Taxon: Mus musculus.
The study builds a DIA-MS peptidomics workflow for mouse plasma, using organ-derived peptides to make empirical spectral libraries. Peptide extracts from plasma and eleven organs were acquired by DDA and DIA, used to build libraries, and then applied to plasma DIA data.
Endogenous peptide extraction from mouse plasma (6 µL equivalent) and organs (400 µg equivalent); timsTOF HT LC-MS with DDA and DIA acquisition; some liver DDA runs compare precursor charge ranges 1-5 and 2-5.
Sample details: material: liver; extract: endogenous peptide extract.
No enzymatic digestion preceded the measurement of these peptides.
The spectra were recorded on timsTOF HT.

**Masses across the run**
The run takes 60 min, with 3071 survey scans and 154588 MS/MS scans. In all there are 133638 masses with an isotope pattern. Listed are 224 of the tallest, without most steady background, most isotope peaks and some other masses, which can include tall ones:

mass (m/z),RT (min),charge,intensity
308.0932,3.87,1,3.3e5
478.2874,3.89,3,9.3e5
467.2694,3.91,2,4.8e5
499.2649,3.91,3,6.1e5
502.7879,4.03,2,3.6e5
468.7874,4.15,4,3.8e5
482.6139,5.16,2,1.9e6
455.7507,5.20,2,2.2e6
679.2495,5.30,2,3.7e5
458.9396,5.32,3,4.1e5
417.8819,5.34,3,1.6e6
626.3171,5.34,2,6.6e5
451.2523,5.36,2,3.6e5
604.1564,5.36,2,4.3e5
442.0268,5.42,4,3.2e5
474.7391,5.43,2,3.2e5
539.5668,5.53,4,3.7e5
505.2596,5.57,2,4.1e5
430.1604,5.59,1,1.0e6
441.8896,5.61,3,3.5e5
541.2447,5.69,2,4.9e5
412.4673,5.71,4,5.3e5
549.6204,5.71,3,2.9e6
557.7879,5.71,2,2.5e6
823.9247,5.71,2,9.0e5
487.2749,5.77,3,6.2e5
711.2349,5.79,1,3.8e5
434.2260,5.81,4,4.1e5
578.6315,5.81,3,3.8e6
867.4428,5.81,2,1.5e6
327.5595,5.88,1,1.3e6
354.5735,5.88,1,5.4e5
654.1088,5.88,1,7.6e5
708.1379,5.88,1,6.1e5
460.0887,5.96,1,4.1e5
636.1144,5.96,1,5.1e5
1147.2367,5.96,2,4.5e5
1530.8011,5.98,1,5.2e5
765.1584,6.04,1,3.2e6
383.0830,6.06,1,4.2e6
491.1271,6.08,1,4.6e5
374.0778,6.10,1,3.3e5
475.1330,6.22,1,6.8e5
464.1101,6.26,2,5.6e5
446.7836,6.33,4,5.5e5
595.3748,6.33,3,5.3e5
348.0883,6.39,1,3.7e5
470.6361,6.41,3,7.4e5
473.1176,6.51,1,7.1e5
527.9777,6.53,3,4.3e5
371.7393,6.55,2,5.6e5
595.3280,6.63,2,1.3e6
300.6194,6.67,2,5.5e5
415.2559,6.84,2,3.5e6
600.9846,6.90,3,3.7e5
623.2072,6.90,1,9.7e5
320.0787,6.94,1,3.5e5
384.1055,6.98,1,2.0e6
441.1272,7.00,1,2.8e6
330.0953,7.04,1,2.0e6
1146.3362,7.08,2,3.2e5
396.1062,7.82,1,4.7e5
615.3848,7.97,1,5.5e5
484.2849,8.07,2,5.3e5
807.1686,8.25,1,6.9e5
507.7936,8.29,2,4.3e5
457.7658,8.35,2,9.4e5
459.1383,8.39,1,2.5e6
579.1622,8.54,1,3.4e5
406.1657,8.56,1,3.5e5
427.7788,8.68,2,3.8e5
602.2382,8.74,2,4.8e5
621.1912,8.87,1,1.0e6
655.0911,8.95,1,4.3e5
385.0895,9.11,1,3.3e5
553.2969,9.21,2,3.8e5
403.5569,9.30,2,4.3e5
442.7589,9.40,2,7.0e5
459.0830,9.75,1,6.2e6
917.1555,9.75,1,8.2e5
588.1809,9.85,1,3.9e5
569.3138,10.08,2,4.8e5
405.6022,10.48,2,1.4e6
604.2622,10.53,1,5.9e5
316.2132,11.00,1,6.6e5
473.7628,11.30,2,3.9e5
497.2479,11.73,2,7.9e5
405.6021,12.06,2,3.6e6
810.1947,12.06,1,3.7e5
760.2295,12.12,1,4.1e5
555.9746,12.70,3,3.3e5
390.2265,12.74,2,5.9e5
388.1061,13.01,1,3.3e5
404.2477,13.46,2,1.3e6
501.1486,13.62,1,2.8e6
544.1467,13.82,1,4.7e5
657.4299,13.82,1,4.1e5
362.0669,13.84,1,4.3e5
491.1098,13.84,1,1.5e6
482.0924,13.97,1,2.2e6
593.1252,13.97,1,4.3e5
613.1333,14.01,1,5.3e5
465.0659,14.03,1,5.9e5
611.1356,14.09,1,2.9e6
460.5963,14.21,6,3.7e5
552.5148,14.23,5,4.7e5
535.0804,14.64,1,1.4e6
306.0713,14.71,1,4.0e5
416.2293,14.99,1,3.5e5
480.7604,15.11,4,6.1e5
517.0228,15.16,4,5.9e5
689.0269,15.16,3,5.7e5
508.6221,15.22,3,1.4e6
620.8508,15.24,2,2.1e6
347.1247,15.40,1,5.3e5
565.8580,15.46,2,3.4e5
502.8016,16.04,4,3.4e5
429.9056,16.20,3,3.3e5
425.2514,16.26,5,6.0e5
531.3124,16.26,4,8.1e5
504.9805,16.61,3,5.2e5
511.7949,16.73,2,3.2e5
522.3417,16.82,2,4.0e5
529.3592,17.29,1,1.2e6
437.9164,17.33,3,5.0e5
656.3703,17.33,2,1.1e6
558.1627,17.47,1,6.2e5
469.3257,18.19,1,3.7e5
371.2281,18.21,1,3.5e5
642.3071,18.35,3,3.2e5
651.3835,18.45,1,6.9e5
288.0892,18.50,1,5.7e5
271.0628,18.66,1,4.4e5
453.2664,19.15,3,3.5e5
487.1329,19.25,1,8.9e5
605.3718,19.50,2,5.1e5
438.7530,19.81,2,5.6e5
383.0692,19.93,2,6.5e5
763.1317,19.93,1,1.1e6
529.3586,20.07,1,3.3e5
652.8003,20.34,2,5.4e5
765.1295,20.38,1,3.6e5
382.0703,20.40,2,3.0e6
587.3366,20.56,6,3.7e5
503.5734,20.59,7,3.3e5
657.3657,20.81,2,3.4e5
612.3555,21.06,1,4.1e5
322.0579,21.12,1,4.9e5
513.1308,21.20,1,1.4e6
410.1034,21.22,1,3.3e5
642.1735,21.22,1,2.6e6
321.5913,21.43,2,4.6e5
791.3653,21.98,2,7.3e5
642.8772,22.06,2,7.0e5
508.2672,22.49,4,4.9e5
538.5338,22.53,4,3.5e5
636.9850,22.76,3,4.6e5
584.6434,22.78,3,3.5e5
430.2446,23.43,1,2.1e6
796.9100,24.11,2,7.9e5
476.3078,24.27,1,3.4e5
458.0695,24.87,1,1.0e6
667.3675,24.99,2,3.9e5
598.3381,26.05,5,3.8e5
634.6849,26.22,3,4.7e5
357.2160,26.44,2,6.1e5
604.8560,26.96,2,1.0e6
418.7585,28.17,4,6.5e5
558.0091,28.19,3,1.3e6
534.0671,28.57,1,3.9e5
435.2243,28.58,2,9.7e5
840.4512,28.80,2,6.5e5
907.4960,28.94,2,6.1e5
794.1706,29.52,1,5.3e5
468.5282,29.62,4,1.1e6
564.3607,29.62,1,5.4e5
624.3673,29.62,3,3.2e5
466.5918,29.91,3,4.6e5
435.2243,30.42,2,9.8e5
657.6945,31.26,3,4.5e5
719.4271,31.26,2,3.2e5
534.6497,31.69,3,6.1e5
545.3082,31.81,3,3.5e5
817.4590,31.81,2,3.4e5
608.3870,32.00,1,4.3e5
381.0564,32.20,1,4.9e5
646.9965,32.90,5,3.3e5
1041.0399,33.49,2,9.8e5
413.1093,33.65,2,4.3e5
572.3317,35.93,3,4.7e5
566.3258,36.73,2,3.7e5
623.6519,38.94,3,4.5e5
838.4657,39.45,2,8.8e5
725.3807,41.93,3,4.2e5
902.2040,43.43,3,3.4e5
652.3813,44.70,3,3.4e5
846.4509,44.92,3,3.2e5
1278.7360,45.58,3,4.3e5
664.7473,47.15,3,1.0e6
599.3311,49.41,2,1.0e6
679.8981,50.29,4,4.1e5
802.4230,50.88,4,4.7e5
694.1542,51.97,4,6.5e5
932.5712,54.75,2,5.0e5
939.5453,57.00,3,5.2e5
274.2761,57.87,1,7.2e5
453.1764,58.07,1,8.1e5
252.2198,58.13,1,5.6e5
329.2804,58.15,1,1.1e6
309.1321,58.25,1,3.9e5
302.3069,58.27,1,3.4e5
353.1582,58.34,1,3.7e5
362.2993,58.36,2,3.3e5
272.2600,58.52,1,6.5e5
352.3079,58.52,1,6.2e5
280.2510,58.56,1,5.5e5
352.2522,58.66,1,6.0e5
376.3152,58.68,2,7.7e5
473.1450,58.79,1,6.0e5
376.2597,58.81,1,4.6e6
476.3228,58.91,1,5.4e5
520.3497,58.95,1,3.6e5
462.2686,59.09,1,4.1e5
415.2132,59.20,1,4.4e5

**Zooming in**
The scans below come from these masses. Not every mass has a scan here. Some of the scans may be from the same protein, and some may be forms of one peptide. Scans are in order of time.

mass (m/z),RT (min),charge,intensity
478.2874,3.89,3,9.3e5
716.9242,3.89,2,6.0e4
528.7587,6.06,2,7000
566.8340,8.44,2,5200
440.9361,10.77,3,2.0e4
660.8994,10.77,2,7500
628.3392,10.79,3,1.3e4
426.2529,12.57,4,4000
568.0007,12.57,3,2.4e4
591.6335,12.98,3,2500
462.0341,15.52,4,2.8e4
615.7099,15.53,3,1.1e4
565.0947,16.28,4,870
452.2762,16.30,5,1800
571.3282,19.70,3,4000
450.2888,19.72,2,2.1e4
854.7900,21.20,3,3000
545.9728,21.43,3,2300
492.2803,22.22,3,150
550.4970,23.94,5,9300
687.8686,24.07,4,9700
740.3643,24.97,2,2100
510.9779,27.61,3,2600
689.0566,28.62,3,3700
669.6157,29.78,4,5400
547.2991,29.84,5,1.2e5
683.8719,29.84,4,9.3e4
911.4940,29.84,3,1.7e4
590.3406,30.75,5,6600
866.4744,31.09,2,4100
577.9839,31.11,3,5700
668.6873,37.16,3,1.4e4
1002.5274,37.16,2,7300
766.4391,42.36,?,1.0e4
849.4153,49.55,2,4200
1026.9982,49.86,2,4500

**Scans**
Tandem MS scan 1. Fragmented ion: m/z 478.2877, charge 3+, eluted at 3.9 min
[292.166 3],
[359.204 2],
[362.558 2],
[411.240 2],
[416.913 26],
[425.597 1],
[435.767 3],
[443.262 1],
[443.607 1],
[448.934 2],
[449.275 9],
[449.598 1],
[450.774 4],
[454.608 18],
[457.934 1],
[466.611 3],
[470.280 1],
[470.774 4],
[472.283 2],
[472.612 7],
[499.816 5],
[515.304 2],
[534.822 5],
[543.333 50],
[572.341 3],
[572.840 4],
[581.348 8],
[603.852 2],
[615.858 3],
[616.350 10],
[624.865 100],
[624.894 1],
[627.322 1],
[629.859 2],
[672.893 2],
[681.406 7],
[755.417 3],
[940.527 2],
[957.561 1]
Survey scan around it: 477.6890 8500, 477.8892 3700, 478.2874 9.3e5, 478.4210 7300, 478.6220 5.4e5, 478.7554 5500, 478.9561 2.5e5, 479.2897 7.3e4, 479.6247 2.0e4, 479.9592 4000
Match: ALYKGKKERPRS, 99%
Interpreted peaks: 624.87 (y10^2+), 543.33 (y9^2+), 416.91 (y10^3+), 454.61 (y11^3+), 616.35 (y10-17^2+), 681.41 (y11^2+), 472.61 (parent-17^3+), 534.82 (y9-17^2+), 450.77 (y7^2+), 470.77 (y8-17^2+), 615.86 (y10-18^2+), 755.42 (y6-17), 292.17 (int YK), 515.30 (y4), 359.20 (y3), 362.56 (y9^3+), 940.53 (y8-17), 472.28 (parent-18^3+), 672.89 (y11-17^2+), 627.32 (y5-17), 443.26 (int GKKE), 470.28 (y8-18^2+), 957.56 (y8)

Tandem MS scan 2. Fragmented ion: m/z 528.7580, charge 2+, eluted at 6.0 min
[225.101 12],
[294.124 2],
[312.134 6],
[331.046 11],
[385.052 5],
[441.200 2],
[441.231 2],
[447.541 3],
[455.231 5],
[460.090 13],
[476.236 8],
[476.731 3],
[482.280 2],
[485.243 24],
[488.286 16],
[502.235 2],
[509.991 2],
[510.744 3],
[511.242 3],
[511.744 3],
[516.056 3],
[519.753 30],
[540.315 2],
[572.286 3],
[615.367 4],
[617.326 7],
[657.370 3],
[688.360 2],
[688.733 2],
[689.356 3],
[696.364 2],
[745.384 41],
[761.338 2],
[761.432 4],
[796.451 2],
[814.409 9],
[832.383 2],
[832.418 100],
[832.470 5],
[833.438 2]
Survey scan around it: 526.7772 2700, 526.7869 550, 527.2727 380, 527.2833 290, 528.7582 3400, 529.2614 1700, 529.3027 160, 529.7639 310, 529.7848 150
Match: SHSGAEARLE, 99%
Interpreted peaks: 832.42 (y8), 745.38 (y7), 519.75 (parent-18^2+), 485.24 (y9^2+), 488.29 (y4), 225.10 (b2), 814.41 (y8-18), 476.24 (y9-18^2+), 617.33 (y5), 312.13 (b3), 455.23 (b9^2+), 476.73 (y9-17^2+), 688.36 (y6), 294.12 (b3-18)

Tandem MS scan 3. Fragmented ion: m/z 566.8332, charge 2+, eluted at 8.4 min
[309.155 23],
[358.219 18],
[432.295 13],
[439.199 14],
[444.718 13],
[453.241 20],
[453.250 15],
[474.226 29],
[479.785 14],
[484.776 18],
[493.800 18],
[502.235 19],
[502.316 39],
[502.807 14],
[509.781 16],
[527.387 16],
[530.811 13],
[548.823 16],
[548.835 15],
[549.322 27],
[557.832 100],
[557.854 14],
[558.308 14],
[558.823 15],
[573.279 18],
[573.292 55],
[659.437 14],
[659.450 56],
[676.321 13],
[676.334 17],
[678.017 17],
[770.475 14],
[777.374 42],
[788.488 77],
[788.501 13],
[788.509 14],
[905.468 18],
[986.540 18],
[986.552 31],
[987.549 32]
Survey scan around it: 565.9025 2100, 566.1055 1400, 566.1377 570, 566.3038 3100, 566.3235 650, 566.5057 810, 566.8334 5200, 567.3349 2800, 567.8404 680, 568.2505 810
Match: [Acetyl]-SSKEVKTALK, 99%
Interpreted peaks: 557.83 (parent-18^2+), 788.49 (y7), 659.45 (y6), 573.29 (b5), 502.32 (y9^2+), 987.55 (b9 isotope), 986.55 (b9), 474.23 (b4), 484.78 (b9-18^2+), 493.80 (y9-17^2+), 558.31 (parent-17^2+), 770.48 (y7-18)

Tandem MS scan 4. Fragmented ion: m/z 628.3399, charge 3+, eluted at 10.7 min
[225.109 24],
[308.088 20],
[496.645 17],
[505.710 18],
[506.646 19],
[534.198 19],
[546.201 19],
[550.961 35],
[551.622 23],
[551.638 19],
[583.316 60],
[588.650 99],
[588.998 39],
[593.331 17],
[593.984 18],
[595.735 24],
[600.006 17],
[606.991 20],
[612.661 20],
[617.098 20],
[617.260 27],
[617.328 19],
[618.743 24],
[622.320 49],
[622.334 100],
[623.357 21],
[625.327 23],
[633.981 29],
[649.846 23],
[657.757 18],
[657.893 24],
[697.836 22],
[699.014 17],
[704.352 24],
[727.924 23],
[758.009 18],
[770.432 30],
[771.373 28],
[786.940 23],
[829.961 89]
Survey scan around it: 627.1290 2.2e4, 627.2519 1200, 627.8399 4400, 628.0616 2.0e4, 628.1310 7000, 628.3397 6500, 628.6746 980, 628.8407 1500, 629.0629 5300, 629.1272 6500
Match: SHSGAEARLETPSAKKLT, 60%
Interpreted peaks: 622.33 (parent-18^3+), 829.96 (y16^2+), 657.89 (y12^2+), 697.84 (b14^2+)

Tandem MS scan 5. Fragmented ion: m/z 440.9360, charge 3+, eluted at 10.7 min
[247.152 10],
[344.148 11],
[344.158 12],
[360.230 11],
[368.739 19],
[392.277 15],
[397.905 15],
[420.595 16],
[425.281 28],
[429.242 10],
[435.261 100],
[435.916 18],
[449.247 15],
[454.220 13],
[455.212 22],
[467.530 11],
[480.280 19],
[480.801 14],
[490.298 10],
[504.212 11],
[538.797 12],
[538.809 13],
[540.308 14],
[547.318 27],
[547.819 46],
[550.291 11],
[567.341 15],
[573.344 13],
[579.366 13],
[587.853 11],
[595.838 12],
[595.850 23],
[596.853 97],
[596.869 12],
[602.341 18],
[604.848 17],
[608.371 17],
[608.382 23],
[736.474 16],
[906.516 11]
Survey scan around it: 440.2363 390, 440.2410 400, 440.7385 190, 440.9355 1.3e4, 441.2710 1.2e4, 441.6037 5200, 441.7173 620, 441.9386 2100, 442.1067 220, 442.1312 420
Match: KVDELKKKYGI, 99%
Interpreted peaks: 435.26 (parent-17^3+), 596.85 (y10^2+), 425.28 (y7^2+), 547.32 (y9^2+), 455.21 (b4-17), 368.74 (y6^2+), 480.28 (y4), 608.37 (y5), 736.47 (y6), 480.80 (y8-18^2+), 538.80 (y9-17^2+), 360.23 (y6-17^2+), 587.85 (y10-18^2+)

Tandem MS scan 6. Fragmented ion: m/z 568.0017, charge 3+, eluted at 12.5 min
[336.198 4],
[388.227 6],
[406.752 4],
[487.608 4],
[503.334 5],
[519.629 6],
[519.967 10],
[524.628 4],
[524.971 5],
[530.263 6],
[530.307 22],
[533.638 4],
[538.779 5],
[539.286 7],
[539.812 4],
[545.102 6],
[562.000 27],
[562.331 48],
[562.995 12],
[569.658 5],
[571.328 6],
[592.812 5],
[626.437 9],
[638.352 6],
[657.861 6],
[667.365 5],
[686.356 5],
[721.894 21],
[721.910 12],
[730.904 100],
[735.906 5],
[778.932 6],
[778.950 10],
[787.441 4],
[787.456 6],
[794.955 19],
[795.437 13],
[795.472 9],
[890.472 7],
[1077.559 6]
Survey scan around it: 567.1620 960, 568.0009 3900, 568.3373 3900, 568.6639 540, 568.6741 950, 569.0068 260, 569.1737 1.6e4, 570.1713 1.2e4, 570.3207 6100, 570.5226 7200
Match: LKGKAKWDSWNKLK, 99%
Interpreted peaks: 730.90 (y12^2+), 562.33 (parent-17^3+), 562.00 (parent-18^3+), 530.31 (y13^3+), 721.89 (b12^2+), 794.96 (y13^2+), 626.44 (b6), 890.47 (y7), 638.35 (y10^2+), 530.26 (y8-17^2+), 657.86 (b11^2+), 388.23 (y6^2+), 538.78 (y8^2+), 487.61 (y12^3+), 336.20 (y5-17^2+)

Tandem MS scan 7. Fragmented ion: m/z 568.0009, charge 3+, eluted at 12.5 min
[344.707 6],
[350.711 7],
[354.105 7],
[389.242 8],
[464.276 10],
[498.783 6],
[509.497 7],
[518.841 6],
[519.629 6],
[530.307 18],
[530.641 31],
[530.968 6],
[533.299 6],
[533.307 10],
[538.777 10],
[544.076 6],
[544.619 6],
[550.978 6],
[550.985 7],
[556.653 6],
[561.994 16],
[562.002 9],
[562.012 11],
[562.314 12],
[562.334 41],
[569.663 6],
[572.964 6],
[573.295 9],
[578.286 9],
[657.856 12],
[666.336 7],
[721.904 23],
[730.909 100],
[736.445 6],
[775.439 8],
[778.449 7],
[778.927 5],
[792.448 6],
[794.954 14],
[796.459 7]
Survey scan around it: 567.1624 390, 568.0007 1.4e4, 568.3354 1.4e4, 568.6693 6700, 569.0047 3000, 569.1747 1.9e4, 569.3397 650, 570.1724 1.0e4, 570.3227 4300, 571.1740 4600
The same precursor as scan 6 and at about the same time. Shared peaks include that scan's b11^2+, b12^2+, y8^2+, y12^2+, y13^2+ and y13^3+.
Match: LKGKAKWDSWNKLK, 99%
Interpreted peaks: 730.91 (y12^2+), 530.64 (y13^3+ isotope), 721.90 (b12^2+), 530.31 (y13^3+), 561.99 (parent-18^3+), 794.95 (y13^2+), 562.31 (parent-17^3+), 657.86 (b11^2+), 464.28 (b8^2+), 538.78 (y8^2+), 775.44 (y6), 778.45 (b13^2+), 344.71 (y5^2+), 498.78 (b9-18^2+)

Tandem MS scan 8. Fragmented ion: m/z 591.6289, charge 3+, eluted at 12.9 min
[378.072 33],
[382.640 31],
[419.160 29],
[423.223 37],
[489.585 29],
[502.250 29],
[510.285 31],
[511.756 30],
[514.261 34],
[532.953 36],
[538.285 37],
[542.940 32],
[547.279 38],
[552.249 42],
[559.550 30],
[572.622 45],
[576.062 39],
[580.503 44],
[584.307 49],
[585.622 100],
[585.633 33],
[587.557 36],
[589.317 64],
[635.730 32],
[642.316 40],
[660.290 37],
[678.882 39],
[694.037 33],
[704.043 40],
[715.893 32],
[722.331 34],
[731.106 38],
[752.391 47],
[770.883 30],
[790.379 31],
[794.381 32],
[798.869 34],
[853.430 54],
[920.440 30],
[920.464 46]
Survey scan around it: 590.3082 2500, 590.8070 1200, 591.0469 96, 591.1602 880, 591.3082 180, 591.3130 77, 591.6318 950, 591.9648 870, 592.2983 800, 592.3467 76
Match: GTSKESAMKTYVEKVD, 90%
Interpreted peaks: 585.62 (parent-18^3+), 589.32 (y5), 853.43 (y7), 752.39 (y6), 572.62 (y15^3+), 642.32 (b12^2+), 770.88 (b14^2+), 920.44 (b9), 419.16 (int ESAM), 502.25 (b10-18^2+)

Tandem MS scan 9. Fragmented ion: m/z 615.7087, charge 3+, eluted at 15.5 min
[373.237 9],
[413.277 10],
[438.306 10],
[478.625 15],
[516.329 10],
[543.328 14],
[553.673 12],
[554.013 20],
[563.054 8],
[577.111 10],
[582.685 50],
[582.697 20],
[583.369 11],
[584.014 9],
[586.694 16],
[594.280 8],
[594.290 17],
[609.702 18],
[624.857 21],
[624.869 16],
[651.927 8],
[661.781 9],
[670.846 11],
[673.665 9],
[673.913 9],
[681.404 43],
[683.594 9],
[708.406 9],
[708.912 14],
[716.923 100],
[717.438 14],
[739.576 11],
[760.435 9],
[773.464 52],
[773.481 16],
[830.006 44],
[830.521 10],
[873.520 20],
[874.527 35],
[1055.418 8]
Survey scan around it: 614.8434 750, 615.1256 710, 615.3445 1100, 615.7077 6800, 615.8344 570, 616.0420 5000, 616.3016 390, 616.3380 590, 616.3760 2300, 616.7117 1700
Compared with scan 1, the neutral mass is about 412.26 Da heavier. The peaks in common include scan 1's y9^2+, y10^2+ and y11^2+.
Match: VSLLALYKGKKERPRS, 90%
Interpreted peaks: 716.92 (y12^2+), 773.46 (y13^2+), 582.69 (y15^3+), 830.01 (y14^2+), 681.40 (y11^2+), 624.86 (y10^2+), 873.52 (y15^2+), 554.01 (y14^3+ isotope), 609.70 (parent-18^3+), 543.33 (y9^2+), 708.91 (y12-17^2+ isotope), 553.67 (y14^3+), 413.28 (b4), 708.41 (y12-17^2+)

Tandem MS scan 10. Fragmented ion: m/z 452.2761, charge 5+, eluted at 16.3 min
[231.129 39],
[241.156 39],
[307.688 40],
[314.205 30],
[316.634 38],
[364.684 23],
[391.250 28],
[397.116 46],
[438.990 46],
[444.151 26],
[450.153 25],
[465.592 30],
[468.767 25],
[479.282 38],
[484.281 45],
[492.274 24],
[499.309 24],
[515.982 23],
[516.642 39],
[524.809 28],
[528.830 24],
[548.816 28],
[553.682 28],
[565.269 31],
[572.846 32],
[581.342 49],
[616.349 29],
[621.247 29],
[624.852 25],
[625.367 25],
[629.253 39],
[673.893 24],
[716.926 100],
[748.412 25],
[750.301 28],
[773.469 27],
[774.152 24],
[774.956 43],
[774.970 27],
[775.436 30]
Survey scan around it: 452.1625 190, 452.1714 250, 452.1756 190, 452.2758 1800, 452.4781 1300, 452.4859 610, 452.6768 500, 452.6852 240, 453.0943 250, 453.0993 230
Against scan 9, this peptide measures about 412.24 Da heavier. The peaks in common include that scan's y10^2+, y12^2+, y13^2+ and y14^3+.
Match: KVANVSLLALYKGKKERPRS, 90%
Interpreted peaks: 716.93 (y12^2+), 581.34 (b6-18), 479.28 (y8^2+), 616.35 (y10-17^2+), 553.68 (y14^3+), 773.47 (y13^2+), 624.85 (y10^2+), 515.98 (y13^3+)

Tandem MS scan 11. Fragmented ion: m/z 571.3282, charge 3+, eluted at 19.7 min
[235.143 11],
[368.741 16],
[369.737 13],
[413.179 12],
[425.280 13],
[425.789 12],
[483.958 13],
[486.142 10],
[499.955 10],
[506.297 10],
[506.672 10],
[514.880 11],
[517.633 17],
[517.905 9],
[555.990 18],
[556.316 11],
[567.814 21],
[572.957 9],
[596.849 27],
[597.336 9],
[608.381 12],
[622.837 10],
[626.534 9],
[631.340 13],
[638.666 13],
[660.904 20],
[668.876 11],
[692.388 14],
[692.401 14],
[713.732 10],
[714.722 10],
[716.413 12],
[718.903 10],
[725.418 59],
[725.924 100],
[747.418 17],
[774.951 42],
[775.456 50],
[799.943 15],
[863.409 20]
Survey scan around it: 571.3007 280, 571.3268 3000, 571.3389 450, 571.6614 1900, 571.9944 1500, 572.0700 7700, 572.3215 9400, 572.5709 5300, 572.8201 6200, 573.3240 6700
Against scan 5, the neutral mass is about 391.18 Da heavier. Recurring here: scan 5's y5, y6^2+, y7^2+ and y10^2+.
Match: YVEKVDELKKKYGI, 99%
Interpreted peaks: 725.92 (y12^2+ isotope), 725.42 (y12^2+), 775.46 (y13^2+ isotope), 774.95 (y13^2+), 596.85 (y10^2+), 660.90 (y11^2+), 863.41 (b7), 368.74 (y6^2+), 425.28 (y7^2+), 608.38 (y5), 716.41 (y12-18^2+), 235.14 (a2)

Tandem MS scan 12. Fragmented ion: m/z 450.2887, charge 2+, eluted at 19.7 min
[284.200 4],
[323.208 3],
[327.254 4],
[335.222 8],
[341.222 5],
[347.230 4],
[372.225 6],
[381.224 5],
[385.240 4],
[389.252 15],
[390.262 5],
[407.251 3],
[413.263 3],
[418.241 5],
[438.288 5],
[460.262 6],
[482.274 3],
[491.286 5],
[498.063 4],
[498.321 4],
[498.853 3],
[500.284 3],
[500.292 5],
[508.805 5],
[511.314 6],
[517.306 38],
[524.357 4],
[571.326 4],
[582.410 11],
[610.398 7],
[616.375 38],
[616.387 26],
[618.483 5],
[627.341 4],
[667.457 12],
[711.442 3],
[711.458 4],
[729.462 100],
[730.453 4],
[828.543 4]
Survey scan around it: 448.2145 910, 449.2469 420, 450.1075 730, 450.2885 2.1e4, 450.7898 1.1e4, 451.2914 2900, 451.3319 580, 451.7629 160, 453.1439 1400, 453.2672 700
Match: AVIVQRLT, 99%
Interpreted peaks: 729.46 (y6), 517.31 (y4), 616.38 (y5), 389.25 (y3), 372.23 (y3-17), 511.31 (b5), 828.54 (y7), 284.20 (b3), 711.46 (y6-18), 500.28 (y4-17)

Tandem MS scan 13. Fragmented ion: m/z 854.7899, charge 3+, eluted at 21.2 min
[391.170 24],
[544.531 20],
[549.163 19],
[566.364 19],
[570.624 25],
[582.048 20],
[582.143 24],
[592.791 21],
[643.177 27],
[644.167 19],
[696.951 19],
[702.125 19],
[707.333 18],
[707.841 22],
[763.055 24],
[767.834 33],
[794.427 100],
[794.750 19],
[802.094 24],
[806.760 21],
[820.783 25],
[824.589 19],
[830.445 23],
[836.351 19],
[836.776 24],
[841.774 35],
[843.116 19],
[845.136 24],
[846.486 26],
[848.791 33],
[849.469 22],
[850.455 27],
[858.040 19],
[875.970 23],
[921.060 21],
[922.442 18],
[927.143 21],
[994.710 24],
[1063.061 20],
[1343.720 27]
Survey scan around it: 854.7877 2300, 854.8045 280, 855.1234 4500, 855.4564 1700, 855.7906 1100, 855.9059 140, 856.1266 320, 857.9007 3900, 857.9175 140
Match: GTSKESAMKTYVEKVDELKKKY, 60%
Interpreted peaks: 848.79 (parent-18^3+), 802.09 (y20^3+), 592.79 (b11^2+), 1063.06 (b19^2+), 566.36 (y4)

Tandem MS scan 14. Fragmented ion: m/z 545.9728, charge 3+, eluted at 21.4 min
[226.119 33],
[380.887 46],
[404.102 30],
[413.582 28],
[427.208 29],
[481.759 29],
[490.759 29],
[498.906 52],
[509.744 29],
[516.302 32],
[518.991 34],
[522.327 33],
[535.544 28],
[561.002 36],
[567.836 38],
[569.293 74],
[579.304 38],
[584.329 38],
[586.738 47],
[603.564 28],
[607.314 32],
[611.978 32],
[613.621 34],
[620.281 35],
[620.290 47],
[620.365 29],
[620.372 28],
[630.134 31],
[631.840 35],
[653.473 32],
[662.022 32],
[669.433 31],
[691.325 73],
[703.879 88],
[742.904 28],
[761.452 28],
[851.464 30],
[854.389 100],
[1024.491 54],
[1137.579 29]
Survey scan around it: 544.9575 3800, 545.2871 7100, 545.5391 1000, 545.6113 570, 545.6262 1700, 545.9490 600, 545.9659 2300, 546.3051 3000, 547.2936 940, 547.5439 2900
Match: TKGLVLGIYAKDKDD, 99%
Interpreted peaks: 854.39 (y7), 703.88 (y13^2+), 569.29 (y10^2+), 691.33 (y6), 1024.49 (y9), 620.29 (y5), 669.43 (b7), 1137.58 (y10)

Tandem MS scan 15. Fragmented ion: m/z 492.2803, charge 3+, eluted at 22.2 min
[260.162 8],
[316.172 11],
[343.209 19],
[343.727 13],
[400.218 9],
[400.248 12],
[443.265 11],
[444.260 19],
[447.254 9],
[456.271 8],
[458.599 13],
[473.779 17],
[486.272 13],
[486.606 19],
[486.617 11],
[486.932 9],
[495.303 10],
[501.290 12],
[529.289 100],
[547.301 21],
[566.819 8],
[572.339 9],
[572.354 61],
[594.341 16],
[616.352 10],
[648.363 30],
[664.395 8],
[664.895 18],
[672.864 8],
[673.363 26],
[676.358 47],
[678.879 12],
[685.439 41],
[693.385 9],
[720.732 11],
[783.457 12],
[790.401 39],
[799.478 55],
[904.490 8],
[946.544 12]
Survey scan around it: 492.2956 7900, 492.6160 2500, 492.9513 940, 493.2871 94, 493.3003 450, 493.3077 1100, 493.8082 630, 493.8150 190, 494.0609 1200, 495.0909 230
Match: RSVWFNLKRPAT, 99%
Interpreted peaks: 529.29 (b4), 572.35 (y5), 799.48 (y7), 676.36 (b5), 685.44 (y6), 790.40 (b6), 648.36 (a5), 343.21 (b3), 486.61 (parent-17^3+), 444.26 (y4), 473.78 (y8^2+), 594.34 (b9^2+), 486.27 (parent-18^3+), 400.25 (y7^2+), 946.54 (y8), 616.35 (y10^2+), 566.82 (y9^2+)

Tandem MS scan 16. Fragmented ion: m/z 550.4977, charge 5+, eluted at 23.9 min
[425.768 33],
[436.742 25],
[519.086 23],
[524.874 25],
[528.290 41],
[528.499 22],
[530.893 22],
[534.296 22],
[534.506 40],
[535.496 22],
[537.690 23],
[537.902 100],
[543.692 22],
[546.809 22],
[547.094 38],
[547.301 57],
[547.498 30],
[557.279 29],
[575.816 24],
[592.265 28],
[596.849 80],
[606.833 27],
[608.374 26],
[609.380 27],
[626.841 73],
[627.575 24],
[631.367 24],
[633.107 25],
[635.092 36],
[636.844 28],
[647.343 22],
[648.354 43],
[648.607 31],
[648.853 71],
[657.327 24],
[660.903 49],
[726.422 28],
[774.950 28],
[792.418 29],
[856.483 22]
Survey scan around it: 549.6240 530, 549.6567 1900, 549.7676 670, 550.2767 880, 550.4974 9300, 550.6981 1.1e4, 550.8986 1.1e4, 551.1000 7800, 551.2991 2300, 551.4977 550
Relative to scan 11, the neutral mass is about 1036.49 Da heavier. The peaks in common include that scan's y5, y10^2+ and y13^2+.
Match: GTSKESAM[Oxidation]KTYVEKVDELKKKYGI, 90%
Interpreted peaks: 596.85 (y10^2+), 547.09 (parent-17^5+), 792.42 (y20^3+), 592.27 (b11-17^2+), 774.95 (y13^2+), 608.37 (y5), 537.69 (parent-64^5+), 856.48 (y14^2+)

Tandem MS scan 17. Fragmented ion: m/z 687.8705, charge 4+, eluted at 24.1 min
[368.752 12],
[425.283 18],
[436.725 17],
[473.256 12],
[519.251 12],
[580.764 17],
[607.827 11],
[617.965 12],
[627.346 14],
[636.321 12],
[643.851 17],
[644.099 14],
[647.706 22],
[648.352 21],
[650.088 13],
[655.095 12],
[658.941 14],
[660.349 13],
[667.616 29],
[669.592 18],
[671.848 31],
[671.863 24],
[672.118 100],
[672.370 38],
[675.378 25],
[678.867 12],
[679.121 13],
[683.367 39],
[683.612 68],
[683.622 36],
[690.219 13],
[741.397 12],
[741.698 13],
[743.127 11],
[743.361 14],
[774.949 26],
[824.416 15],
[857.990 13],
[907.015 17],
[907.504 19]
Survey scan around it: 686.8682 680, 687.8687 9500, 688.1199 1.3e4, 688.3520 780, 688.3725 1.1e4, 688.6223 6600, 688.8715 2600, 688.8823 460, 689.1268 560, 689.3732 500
Match: GTSKESAM[Oxidation]KTYVEKVDELKKKYGI, 60%
Interpreted peaks: 683.61 (parent-17^4+), 683.37 (parent-18^4+), 683.62 (parent-18^4+ isotope), 774.95 (y13^2+), 647.71 (y16^3+), 648.35 (y22^4+), 425.28 (y7^2+), 907.02 (y15^2+), 519.25 (b10^2+)

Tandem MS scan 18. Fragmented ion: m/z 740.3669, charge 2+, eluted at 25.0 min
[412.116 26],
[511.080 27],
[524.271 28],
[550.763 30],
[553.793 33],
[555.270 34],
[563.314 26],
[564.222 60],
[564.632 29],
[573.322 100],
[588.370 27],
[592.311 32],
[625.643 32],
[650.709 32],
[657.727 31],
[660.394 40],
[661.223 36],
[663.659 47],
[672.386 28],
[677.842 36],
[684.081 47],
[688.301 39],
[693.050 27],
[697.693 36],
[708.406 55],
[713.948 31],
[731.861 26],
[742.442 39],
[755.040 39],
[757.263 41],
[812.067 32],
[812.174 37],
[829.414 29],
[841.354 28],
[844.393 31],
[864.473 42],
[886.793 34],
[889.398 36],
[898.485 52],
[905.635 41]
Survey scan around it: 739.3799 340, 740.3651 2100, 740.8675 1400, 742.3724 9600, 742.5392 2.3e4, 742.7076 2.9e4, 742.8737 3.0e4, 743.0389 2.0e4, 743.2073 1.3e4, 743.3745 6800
Match: EPEPEPEVPDTKL, 90%
Interpreted peaks: 573.32 (y5), 564.22 (b5-18), 898.49 (y8), 889.40 (b8-18), 553.79 (y10-18^2+), 672.39 (y6), 731.86 (parent-17^2+)

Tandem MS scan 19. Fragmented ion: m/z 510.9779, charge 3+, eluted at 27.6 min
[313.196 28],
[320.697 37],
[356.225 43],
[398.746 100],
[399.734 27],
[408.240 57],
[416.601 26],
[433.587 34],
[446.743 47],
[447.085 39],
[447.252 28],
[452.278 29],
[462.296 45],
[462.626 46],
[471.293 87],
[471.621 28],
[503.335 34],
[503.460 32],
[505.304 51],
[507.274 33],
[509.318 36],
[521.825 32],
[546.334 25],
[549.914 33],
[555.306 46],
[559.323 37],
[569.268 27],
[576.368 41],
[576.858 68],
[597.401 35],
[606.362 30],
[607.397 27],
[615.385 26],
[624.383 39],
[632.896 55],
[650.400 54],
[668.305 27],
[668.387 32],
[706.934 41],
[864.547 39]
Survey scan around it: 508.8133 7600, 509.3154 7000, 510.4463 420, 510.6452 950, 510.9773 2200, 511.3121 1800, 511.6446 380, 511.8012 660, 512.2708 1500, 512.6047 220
Match: HAKAFLKNLKLFT, 90%
Interpreted peaks: 398.75 (b7^2+), 408.24 (b4), 632.90 (b11^2+), 505.30 (parent-17^3+), 555.31 (b5), 624.38 (b11-17^2+), 668.39 (b6), 447.25 (b8-17^2+)

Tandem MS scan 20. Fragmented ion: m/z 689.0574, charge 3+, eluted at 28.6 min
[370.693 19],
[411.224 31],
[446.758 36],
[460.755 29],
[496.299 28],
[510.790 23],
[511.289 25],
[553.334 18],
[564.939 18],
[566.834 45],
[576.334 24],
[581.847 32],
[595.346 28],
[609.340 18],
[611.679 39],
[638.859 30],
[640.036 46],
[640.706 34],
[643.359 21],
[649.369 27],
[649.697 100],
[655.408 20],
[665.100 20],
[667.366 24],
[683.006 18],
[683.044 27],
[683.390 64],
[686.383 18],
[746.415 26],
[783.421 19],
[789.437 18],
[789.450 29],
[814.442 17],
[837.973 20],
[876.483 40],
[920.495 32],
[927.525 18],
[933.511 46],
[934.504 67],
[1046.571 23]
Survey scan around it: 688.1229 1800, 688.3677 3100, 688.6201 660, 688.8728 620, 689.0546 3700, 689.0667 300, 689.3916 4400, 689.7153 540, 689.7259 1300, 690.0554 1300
Match: MREYKLVVLGSGGVGKSALT, 90%
Interpreted peaks: 683.39 (parent-17^3+), 933.51 (y11), 566.83 (b9^2+), 876.48 (y10), 920.50 (b7), 411.22 (b6^2+), 638.86 (b11^2+), 460.76 (b7^2+), 789.45 (y9), 595.35 (b10^2+), 683.04 (parent-18^3+), 667.37 (b12^2+), 576.33 (y6), 1046.57 (y12), 837.97 (b16^2+)

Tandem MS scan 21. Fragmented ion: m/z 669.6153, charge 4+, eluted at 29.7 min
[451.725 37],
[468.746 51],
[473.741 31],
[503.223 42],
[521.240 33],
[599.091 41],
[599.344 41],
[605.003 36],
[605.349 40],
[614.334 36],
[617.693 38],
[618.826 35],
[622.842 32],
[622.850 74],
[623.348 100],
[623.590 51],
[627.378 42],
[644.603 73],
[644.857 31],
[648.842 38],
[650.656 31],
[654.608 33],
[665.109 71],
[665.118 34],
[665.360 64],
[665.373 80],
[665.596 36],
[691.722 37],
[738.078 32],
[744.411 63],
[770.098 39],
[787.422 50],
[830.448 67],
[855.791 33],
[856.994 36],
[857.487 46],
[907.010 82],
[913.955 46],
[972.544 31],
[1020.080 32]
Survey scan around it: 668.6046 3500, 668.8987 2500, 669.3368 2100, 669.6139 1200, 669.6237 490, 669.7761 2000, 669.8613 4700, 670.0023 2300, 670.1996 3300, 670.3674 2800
Match: TSKESAMKTYVEKVDELKKKYGI, 60%
Interpreted peaks: 907.01 (y15^2+), 665.11 (parent-18^4+), 665.36 (parent-17^4+), 913.96 (b16^2+), 605.00 (y15^3+), 473.74 (b9-18^2+)

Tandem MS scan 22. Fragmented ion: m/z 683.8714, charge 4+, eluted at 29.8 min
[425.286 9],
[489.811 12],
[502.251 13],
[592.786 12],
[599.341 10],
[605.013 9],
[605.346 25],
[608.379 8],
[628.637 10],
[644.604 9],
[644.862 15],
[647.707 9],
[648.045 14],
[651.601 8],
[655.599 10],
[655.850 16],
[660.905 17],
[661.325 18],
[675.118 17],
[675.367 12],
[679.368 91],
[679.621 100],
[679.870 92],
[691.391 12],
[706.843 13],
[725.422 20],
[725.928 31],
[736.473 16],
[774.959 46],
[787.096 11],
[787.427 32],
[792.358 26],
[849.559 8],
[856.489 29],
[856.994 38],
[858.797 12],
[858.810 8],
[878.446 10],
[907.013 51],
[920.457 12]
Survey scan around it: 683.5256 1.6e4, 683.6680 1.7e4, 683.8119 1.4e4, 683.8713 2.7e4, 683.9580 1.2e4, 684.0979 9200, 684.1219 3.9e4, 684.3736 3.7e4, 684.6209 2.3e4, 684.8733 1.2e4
Against scan 16, this peptide measures about 16.00 Da lighter. The peaks in common include scan 16's y5, y13^2+ and y14^2+. Shifted by that mass, divided by the ion's charge: scan 16's y20^3+ to 787.10.
Match: GTSKESAMKTYVEKVDELKKKYGI, 99%
Interpreted peaks: 679.62 (parent-17^4+), 679.87 (parent-17^4+ isotope), 679.37 (parent-18^4+), 907.01 (y15^2+), 774.96 (y13^2+), 856.99 (y14^2+ isotope), 725.93 (y12^2+ isotope), 856.49 (y14^2+), 792.36 (b8), 725.42 (y12^2+), 661.33 (b7), 660.91 (y11^2+), 736.47 (y6), 648.05 (y16^3+ isotope), 706.84 (b13^2+), 502.25 (b10-18^2+), 489.81 (y8^2+), 858.80 (y22^3+), 592.79 (b11^2+), 920.46 (b9), 691.39 (y17^3+), 787.10 (y20^3+), 628.64 (b17^3+), 425.29 (y7^2+), 605.01 (y15^3+), 647.71 (y16^3+), 608.38 (y5), 849.56 (y7)

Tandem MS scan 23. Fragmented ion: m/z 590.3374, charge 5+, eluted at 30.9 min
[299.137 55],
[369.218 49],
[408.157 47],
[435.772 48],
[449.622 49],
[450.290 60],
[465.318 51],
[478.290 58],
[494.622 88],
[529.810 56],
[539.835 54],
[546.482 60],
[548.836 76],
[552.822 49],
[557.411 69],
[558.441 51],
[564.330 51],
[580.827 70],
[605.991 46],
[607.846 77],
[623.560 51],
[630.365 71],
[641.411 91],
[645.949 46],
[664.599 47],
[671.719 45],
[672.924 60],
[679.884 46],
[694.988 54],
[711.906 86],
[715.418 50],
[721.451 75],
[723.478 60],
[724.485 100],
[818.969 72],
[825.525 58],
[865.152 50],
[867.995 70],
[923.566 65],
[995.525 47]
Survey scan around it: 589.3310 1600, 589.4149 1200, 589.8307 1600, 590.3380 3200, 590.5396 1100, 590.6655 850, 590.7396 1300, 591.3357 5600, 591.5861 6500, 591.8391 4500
Match: ARHLKLFGYQPTIYYPKRPNKPLF, 90%
Interpreted peaks: 711.91 (y11^2+), 607.85 (b10^2+), 548.84 (y9^2+), 721.45 (int PKRPNK), 818.97 (y13^2+), 630.37 (y10^2+), 923.57 (b8), 478.29 (b4), 715.42 (y6)

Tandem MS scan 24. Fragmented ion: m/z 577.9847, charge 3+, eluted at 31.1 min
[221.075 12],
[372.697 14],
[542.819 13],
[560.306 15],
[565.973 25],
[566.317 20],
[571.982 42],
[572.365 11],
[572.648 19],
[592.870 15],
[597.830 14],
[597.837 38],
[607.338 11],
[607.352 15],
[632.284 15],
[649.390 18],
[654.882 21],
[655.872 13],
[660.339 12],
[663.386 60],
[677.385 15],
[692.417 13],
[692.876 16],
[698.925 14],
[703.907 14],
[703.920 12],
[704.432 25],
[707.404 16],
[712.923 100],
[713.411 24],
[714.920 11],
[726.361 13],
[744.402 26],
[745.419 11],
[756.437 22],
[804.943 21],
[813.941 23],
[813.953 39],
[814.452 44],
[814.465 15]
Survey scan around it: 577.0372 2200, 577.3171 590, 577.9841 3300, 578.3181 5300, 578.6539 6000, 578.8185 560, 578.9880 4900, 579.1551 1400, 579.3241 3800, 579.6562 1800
Match: EIMKELIARQIVSDS, 99%
Interpreted peaks: 712.92 (b12^2+), 663.39 (b11^2+), 814.45 (b14^2+ isotope), 571.98 (parent-18^3+), 813.95 (b14^2+), 597.84 (b10-18^2+), 744.40 (b6), 756.44 (b13^2+), 654.88 (b11-17^2+), 804.94 (b14-18^2+), 703.91 (b12-18^2+), 372.70 (b6^2+), 542.82 (b9^2+), 221.08 (y2), 607.34 (y11-17^2+), 745.42 (y13^2+)

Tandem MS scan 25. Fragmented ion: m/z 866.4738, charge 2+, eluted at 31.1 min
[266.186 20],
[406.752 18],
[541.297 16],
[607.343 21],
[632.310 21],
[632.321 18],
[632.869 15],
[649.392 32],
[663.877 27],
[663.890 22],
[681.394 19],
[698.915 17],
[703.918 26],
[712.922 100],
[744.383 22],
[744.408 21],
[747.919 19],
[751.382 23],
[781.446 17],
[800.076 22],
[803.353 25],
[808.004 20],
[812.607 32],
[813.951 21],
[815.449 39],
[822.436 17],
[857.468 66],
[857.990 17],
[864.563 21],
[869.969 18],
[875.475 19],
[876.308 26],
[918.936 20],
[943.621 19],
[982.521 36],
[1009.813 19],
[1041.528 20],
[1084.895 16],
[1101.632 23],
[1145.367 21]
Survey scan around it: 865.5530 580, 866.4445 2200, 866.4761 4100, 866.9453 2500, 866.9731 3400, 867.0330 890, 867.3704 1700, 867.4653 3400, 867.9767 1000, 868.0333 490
The same neutral mass as scan 24, in a different charge state and at about the same time. The peaks in common include that scan's b6, b12^2+ and b14^2+.
Match: EIMKELIARQIVSDS, 90%
Interpreted peaks: 712.92 (b12^2+), 857.47 (b7), 703.92 (b12-18^2+), 1101.63 (y10), 813.95 (b14^2+), 744.41 (b6), 875.48 (y8), 747.92 (b13-17^2+)

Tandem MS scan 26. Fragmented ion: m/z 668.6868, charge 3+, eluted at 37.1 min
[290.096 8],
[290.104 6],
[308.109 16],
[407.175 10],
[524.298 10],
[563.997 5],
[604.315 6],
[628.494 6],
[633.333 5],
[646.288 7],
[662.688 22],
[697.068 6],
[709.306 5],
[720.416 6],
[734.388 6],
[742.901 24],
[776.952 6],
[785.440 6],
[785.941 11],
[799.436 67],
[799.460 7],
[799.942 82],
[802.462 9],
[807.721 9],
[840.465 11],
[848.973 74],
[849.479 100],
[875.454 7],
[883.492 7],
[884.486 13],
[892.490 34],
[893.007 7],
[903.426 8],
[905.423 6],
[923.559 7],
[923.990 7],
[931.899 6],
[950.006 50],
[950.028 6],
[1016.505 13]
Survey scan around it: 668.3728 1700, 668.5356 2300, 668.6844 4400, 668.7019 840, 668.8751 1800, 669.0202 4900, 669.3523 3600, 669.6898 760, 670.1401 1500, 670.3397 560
Against scan 25, the neutral mass is about 272.11 Da heavier. Moved by the same mass, divided by the ion's charge: scan 25's b6 to 1016.51 (b9 here), b12^2+ to 848.97 (b15^2+ here), b14^2+ to 950.01 (b17^2+ here).
Match: GTNEIMKELIARQIVSDS, 99%
Interpreted peaks: 849.48 (b15^2+ isotope), 799.94 (b14^2+ isotope), 848.97 (b15^2+), 799.44 (b14^2+), 950.01 (b17^2+), 892.49 (b16^2+), 742.90 (b13^2+), 662.69 (parent-18^3+), 308.11 (y3), 1016.51 (b9), 840.47 (b15-17^2+), 407.18 (y4), 290.10 (y3-18), 903.43 (b8), 646.29 (b6), 883.49 (b16-18^2+), 875.45 (y8), 734.39 (b13-17^2+)

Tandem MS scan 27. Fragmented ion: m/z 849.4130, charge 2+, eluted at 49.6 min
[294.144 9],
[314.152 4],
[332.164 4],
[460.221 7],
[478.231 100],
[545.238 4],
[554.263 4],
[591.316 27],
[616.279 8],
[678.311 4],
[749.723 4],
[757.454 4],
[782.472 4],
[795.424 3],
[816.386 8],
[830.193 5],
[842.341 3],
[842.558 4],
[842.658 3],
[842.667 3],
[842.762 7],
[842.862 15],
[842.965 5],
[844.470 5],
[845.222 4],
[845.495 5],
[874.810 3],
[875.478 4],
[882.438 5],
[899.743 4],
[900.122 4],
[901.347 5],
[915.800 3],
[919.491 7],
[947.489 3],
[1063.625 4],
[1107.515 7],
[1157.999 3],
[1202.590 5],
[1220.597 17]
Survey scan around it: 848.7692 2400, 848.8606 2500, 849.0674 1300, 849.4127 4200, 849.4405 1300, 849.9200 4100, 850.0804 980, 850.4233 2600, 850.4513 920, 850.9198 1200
Match: [Acetyl]-MQKDASLSGFLPSFQ, 90%
Interpreted peaks: 478.23 (y4), 591.32 (y5), 1220.60 (b11), 294.14 (y2), 616.28 (b5), 816.39 (b7), 460.22 (y4-18), 1107.52 (b10), 882.44 (y8), 1202.59 (b11-18), 554.26 (b10^2+), 332.16 (int PSF), 314.15 (int PSF-18), 545.24 (b4)

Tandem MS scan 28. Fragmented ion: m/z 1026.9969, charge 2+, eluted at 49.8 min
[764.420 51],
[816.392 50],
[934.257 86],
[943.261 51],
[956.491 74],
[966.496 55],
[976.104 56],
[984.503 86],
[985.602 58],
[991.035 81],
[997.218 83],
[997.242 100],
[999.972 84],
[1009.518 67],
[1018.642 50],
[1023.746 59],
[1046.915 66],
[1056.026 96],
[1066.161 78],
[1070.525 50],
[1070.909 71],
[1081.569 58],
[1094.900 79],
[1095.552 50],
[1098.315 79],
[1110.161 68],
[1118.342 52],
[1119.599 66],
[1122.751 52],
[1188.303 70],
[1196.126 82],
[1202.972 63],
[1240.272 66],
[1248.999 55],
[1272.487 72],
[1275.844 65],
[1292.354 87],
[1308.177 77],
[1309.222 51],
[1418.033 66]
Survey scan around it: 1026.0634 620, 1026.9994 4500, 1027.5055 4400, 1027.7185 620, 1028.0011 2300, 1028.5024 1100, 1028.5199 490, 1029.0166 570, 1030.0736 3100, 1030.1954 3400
Match: [Acetyl]-MQKDASLSGFLPSFQHFA, 50%
Interpreted peaks: 816.39 (b7)

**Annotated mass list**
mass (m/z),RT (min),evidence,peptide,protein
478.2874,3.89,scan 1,ALYKGKKERPRS,Rps23
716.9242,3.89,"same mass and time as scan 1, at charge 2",ALYKGKKERPRS,Rps23
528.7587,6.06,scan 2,SHSGAEARLE,Acadl
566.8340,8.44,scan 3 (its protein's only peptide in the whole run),[Acetyl]-SSKEVKTALK,Skic3 (rests on one peptide)
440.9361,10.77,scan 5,KVDELKKKYGI,Dbi
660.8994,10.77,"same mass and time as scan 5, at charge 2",KVDELKKKYGI,Dbi
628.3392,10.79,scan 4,SHSGAEARLETPSAKKLT (uncertain),"Acadl, if the peptide is right"
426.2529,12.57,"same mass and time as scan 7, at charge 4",LKGKAKWDSWNKLK,Dbi
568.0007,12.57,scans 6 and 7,LKGKAKWDSWNKLK,Dbi
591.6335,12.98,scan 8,GTSKESAMKTYVEKVD,Dbi
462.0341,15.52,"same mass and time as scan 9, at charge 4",VSLLALYKGKKERPRS,Rps23
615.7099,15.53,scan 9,VSLLALYKGKKERPRS,Rps23
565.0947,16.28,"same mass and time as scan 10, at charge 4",KVANVSLLALYKGKKERPRS,Rps23
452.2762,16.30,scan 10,KVANVSLLALYKGKKERPRS,Rps23
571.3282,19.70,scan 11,YVEKVDELKKKYGI,Dbi
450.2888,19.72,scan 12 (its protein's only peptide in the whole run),AVIVQRLT,Nsfl1c (rests on one peptide)
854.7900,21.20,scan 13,GTSKESAMKTYVEKVDELKKKY (uncertain),"Dbi, if the peptide is right"
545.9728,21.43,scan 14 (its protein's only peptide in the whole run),TKGLVLGIYAKDKDD,Lap3 (rests on one peptide)
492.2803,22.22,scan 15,RSVWFNLKRPAT,Mrps5
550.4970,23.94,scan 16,GTSKESAM[Oxidation]KTYVEKVDELKKKYGI,Dbi
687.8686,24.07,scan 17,GTSKESAM[Oxidation]KTYVEKVDELKKKYGI (uncertain),"Dbi, if the peptide is right"
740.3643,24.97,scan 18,EPEPEPEVPDTKL,Mrps5
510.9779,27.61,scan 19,HAKAFLKNLKLFT,Cth
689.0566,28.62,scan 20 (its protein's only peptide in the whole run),MREYKLVVLGSGGVGKSALT,Rap1a (or a close relative) (rests on one peptide)
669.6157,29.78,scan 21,TSKESAMKTYVEKVDELKKKYGI (uncertain),"Dbi, if the peptide is right"
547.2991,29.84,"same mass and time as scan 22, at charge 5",GTSKESAMKTYVEKVDELKKKYGI,Dbi
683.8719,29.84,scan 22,GTSKESAMKTYVEKVDELKKKYGI,Dbi
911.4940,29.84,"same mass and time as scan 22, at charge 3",GTSKESAMKTYVEKVDELKKKYGI,Dbi
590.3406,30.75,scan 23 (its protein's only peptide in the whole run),ARHLKLFGYQPTIYYPKRPNKPLF,Naxe (rests on one peptide)
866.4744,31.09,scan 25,EIMKELIARQIVSDS,Acadl
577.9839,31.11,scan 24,EIMKELIARQIVSDS,Acadl
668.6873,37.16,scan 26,GTNEIMKELIARQIVSDS,Acadl
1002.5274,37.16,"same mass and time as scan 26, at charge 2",GTNEIMKELIARQIVSDS,Acadl
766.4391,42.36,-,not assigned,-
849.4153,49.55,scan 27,[Acetyl]-MQKDASLSGFLPSFQ,Cth
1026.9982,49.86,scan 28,[Acetyl]-MQKDASLSGFLPSFQHFA (only a guess),"Cth, if the peptide is right"

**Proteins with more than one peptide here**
- Scans 1, 9 and 10: 3 peptides of Small ribosomal subunit protein uS12 (Rps23, P62267). These scans cover residues 124-143 of its 143 residues.
- Scans 2, 24, 25 and 26: 3 peptides of Long-chain specific acyl-CoA dehydrogenase, mitochondrial (Acadl, P51174). These scans cover residues 28-37 and 413-430 of its 430 residues. Scan 4 may belong here too.
- Scans 5, 6, 7, 8, 11, 16 and 22: 5 peptides of Acyl-CoA-binding protein (Dbi, P31786). These scans cover residues 50-87 of its 87 residues. Scans 13, 17 and 21 may belong here too.
- Scans 15 and 18: 2 peptides of Small ribosomal subunit protein uS5m (Mrps5, Q99N87). These scans cover residues 396-408 and 421-432 of its 432 residues.
- Scans 19 and 27: 2 peptides of Cystathionine gamma-lyase (Cth, Q8VCN5). These scans cover residues 1-15 and 323-335 of its 398 residues. Scan 28 may belong here too.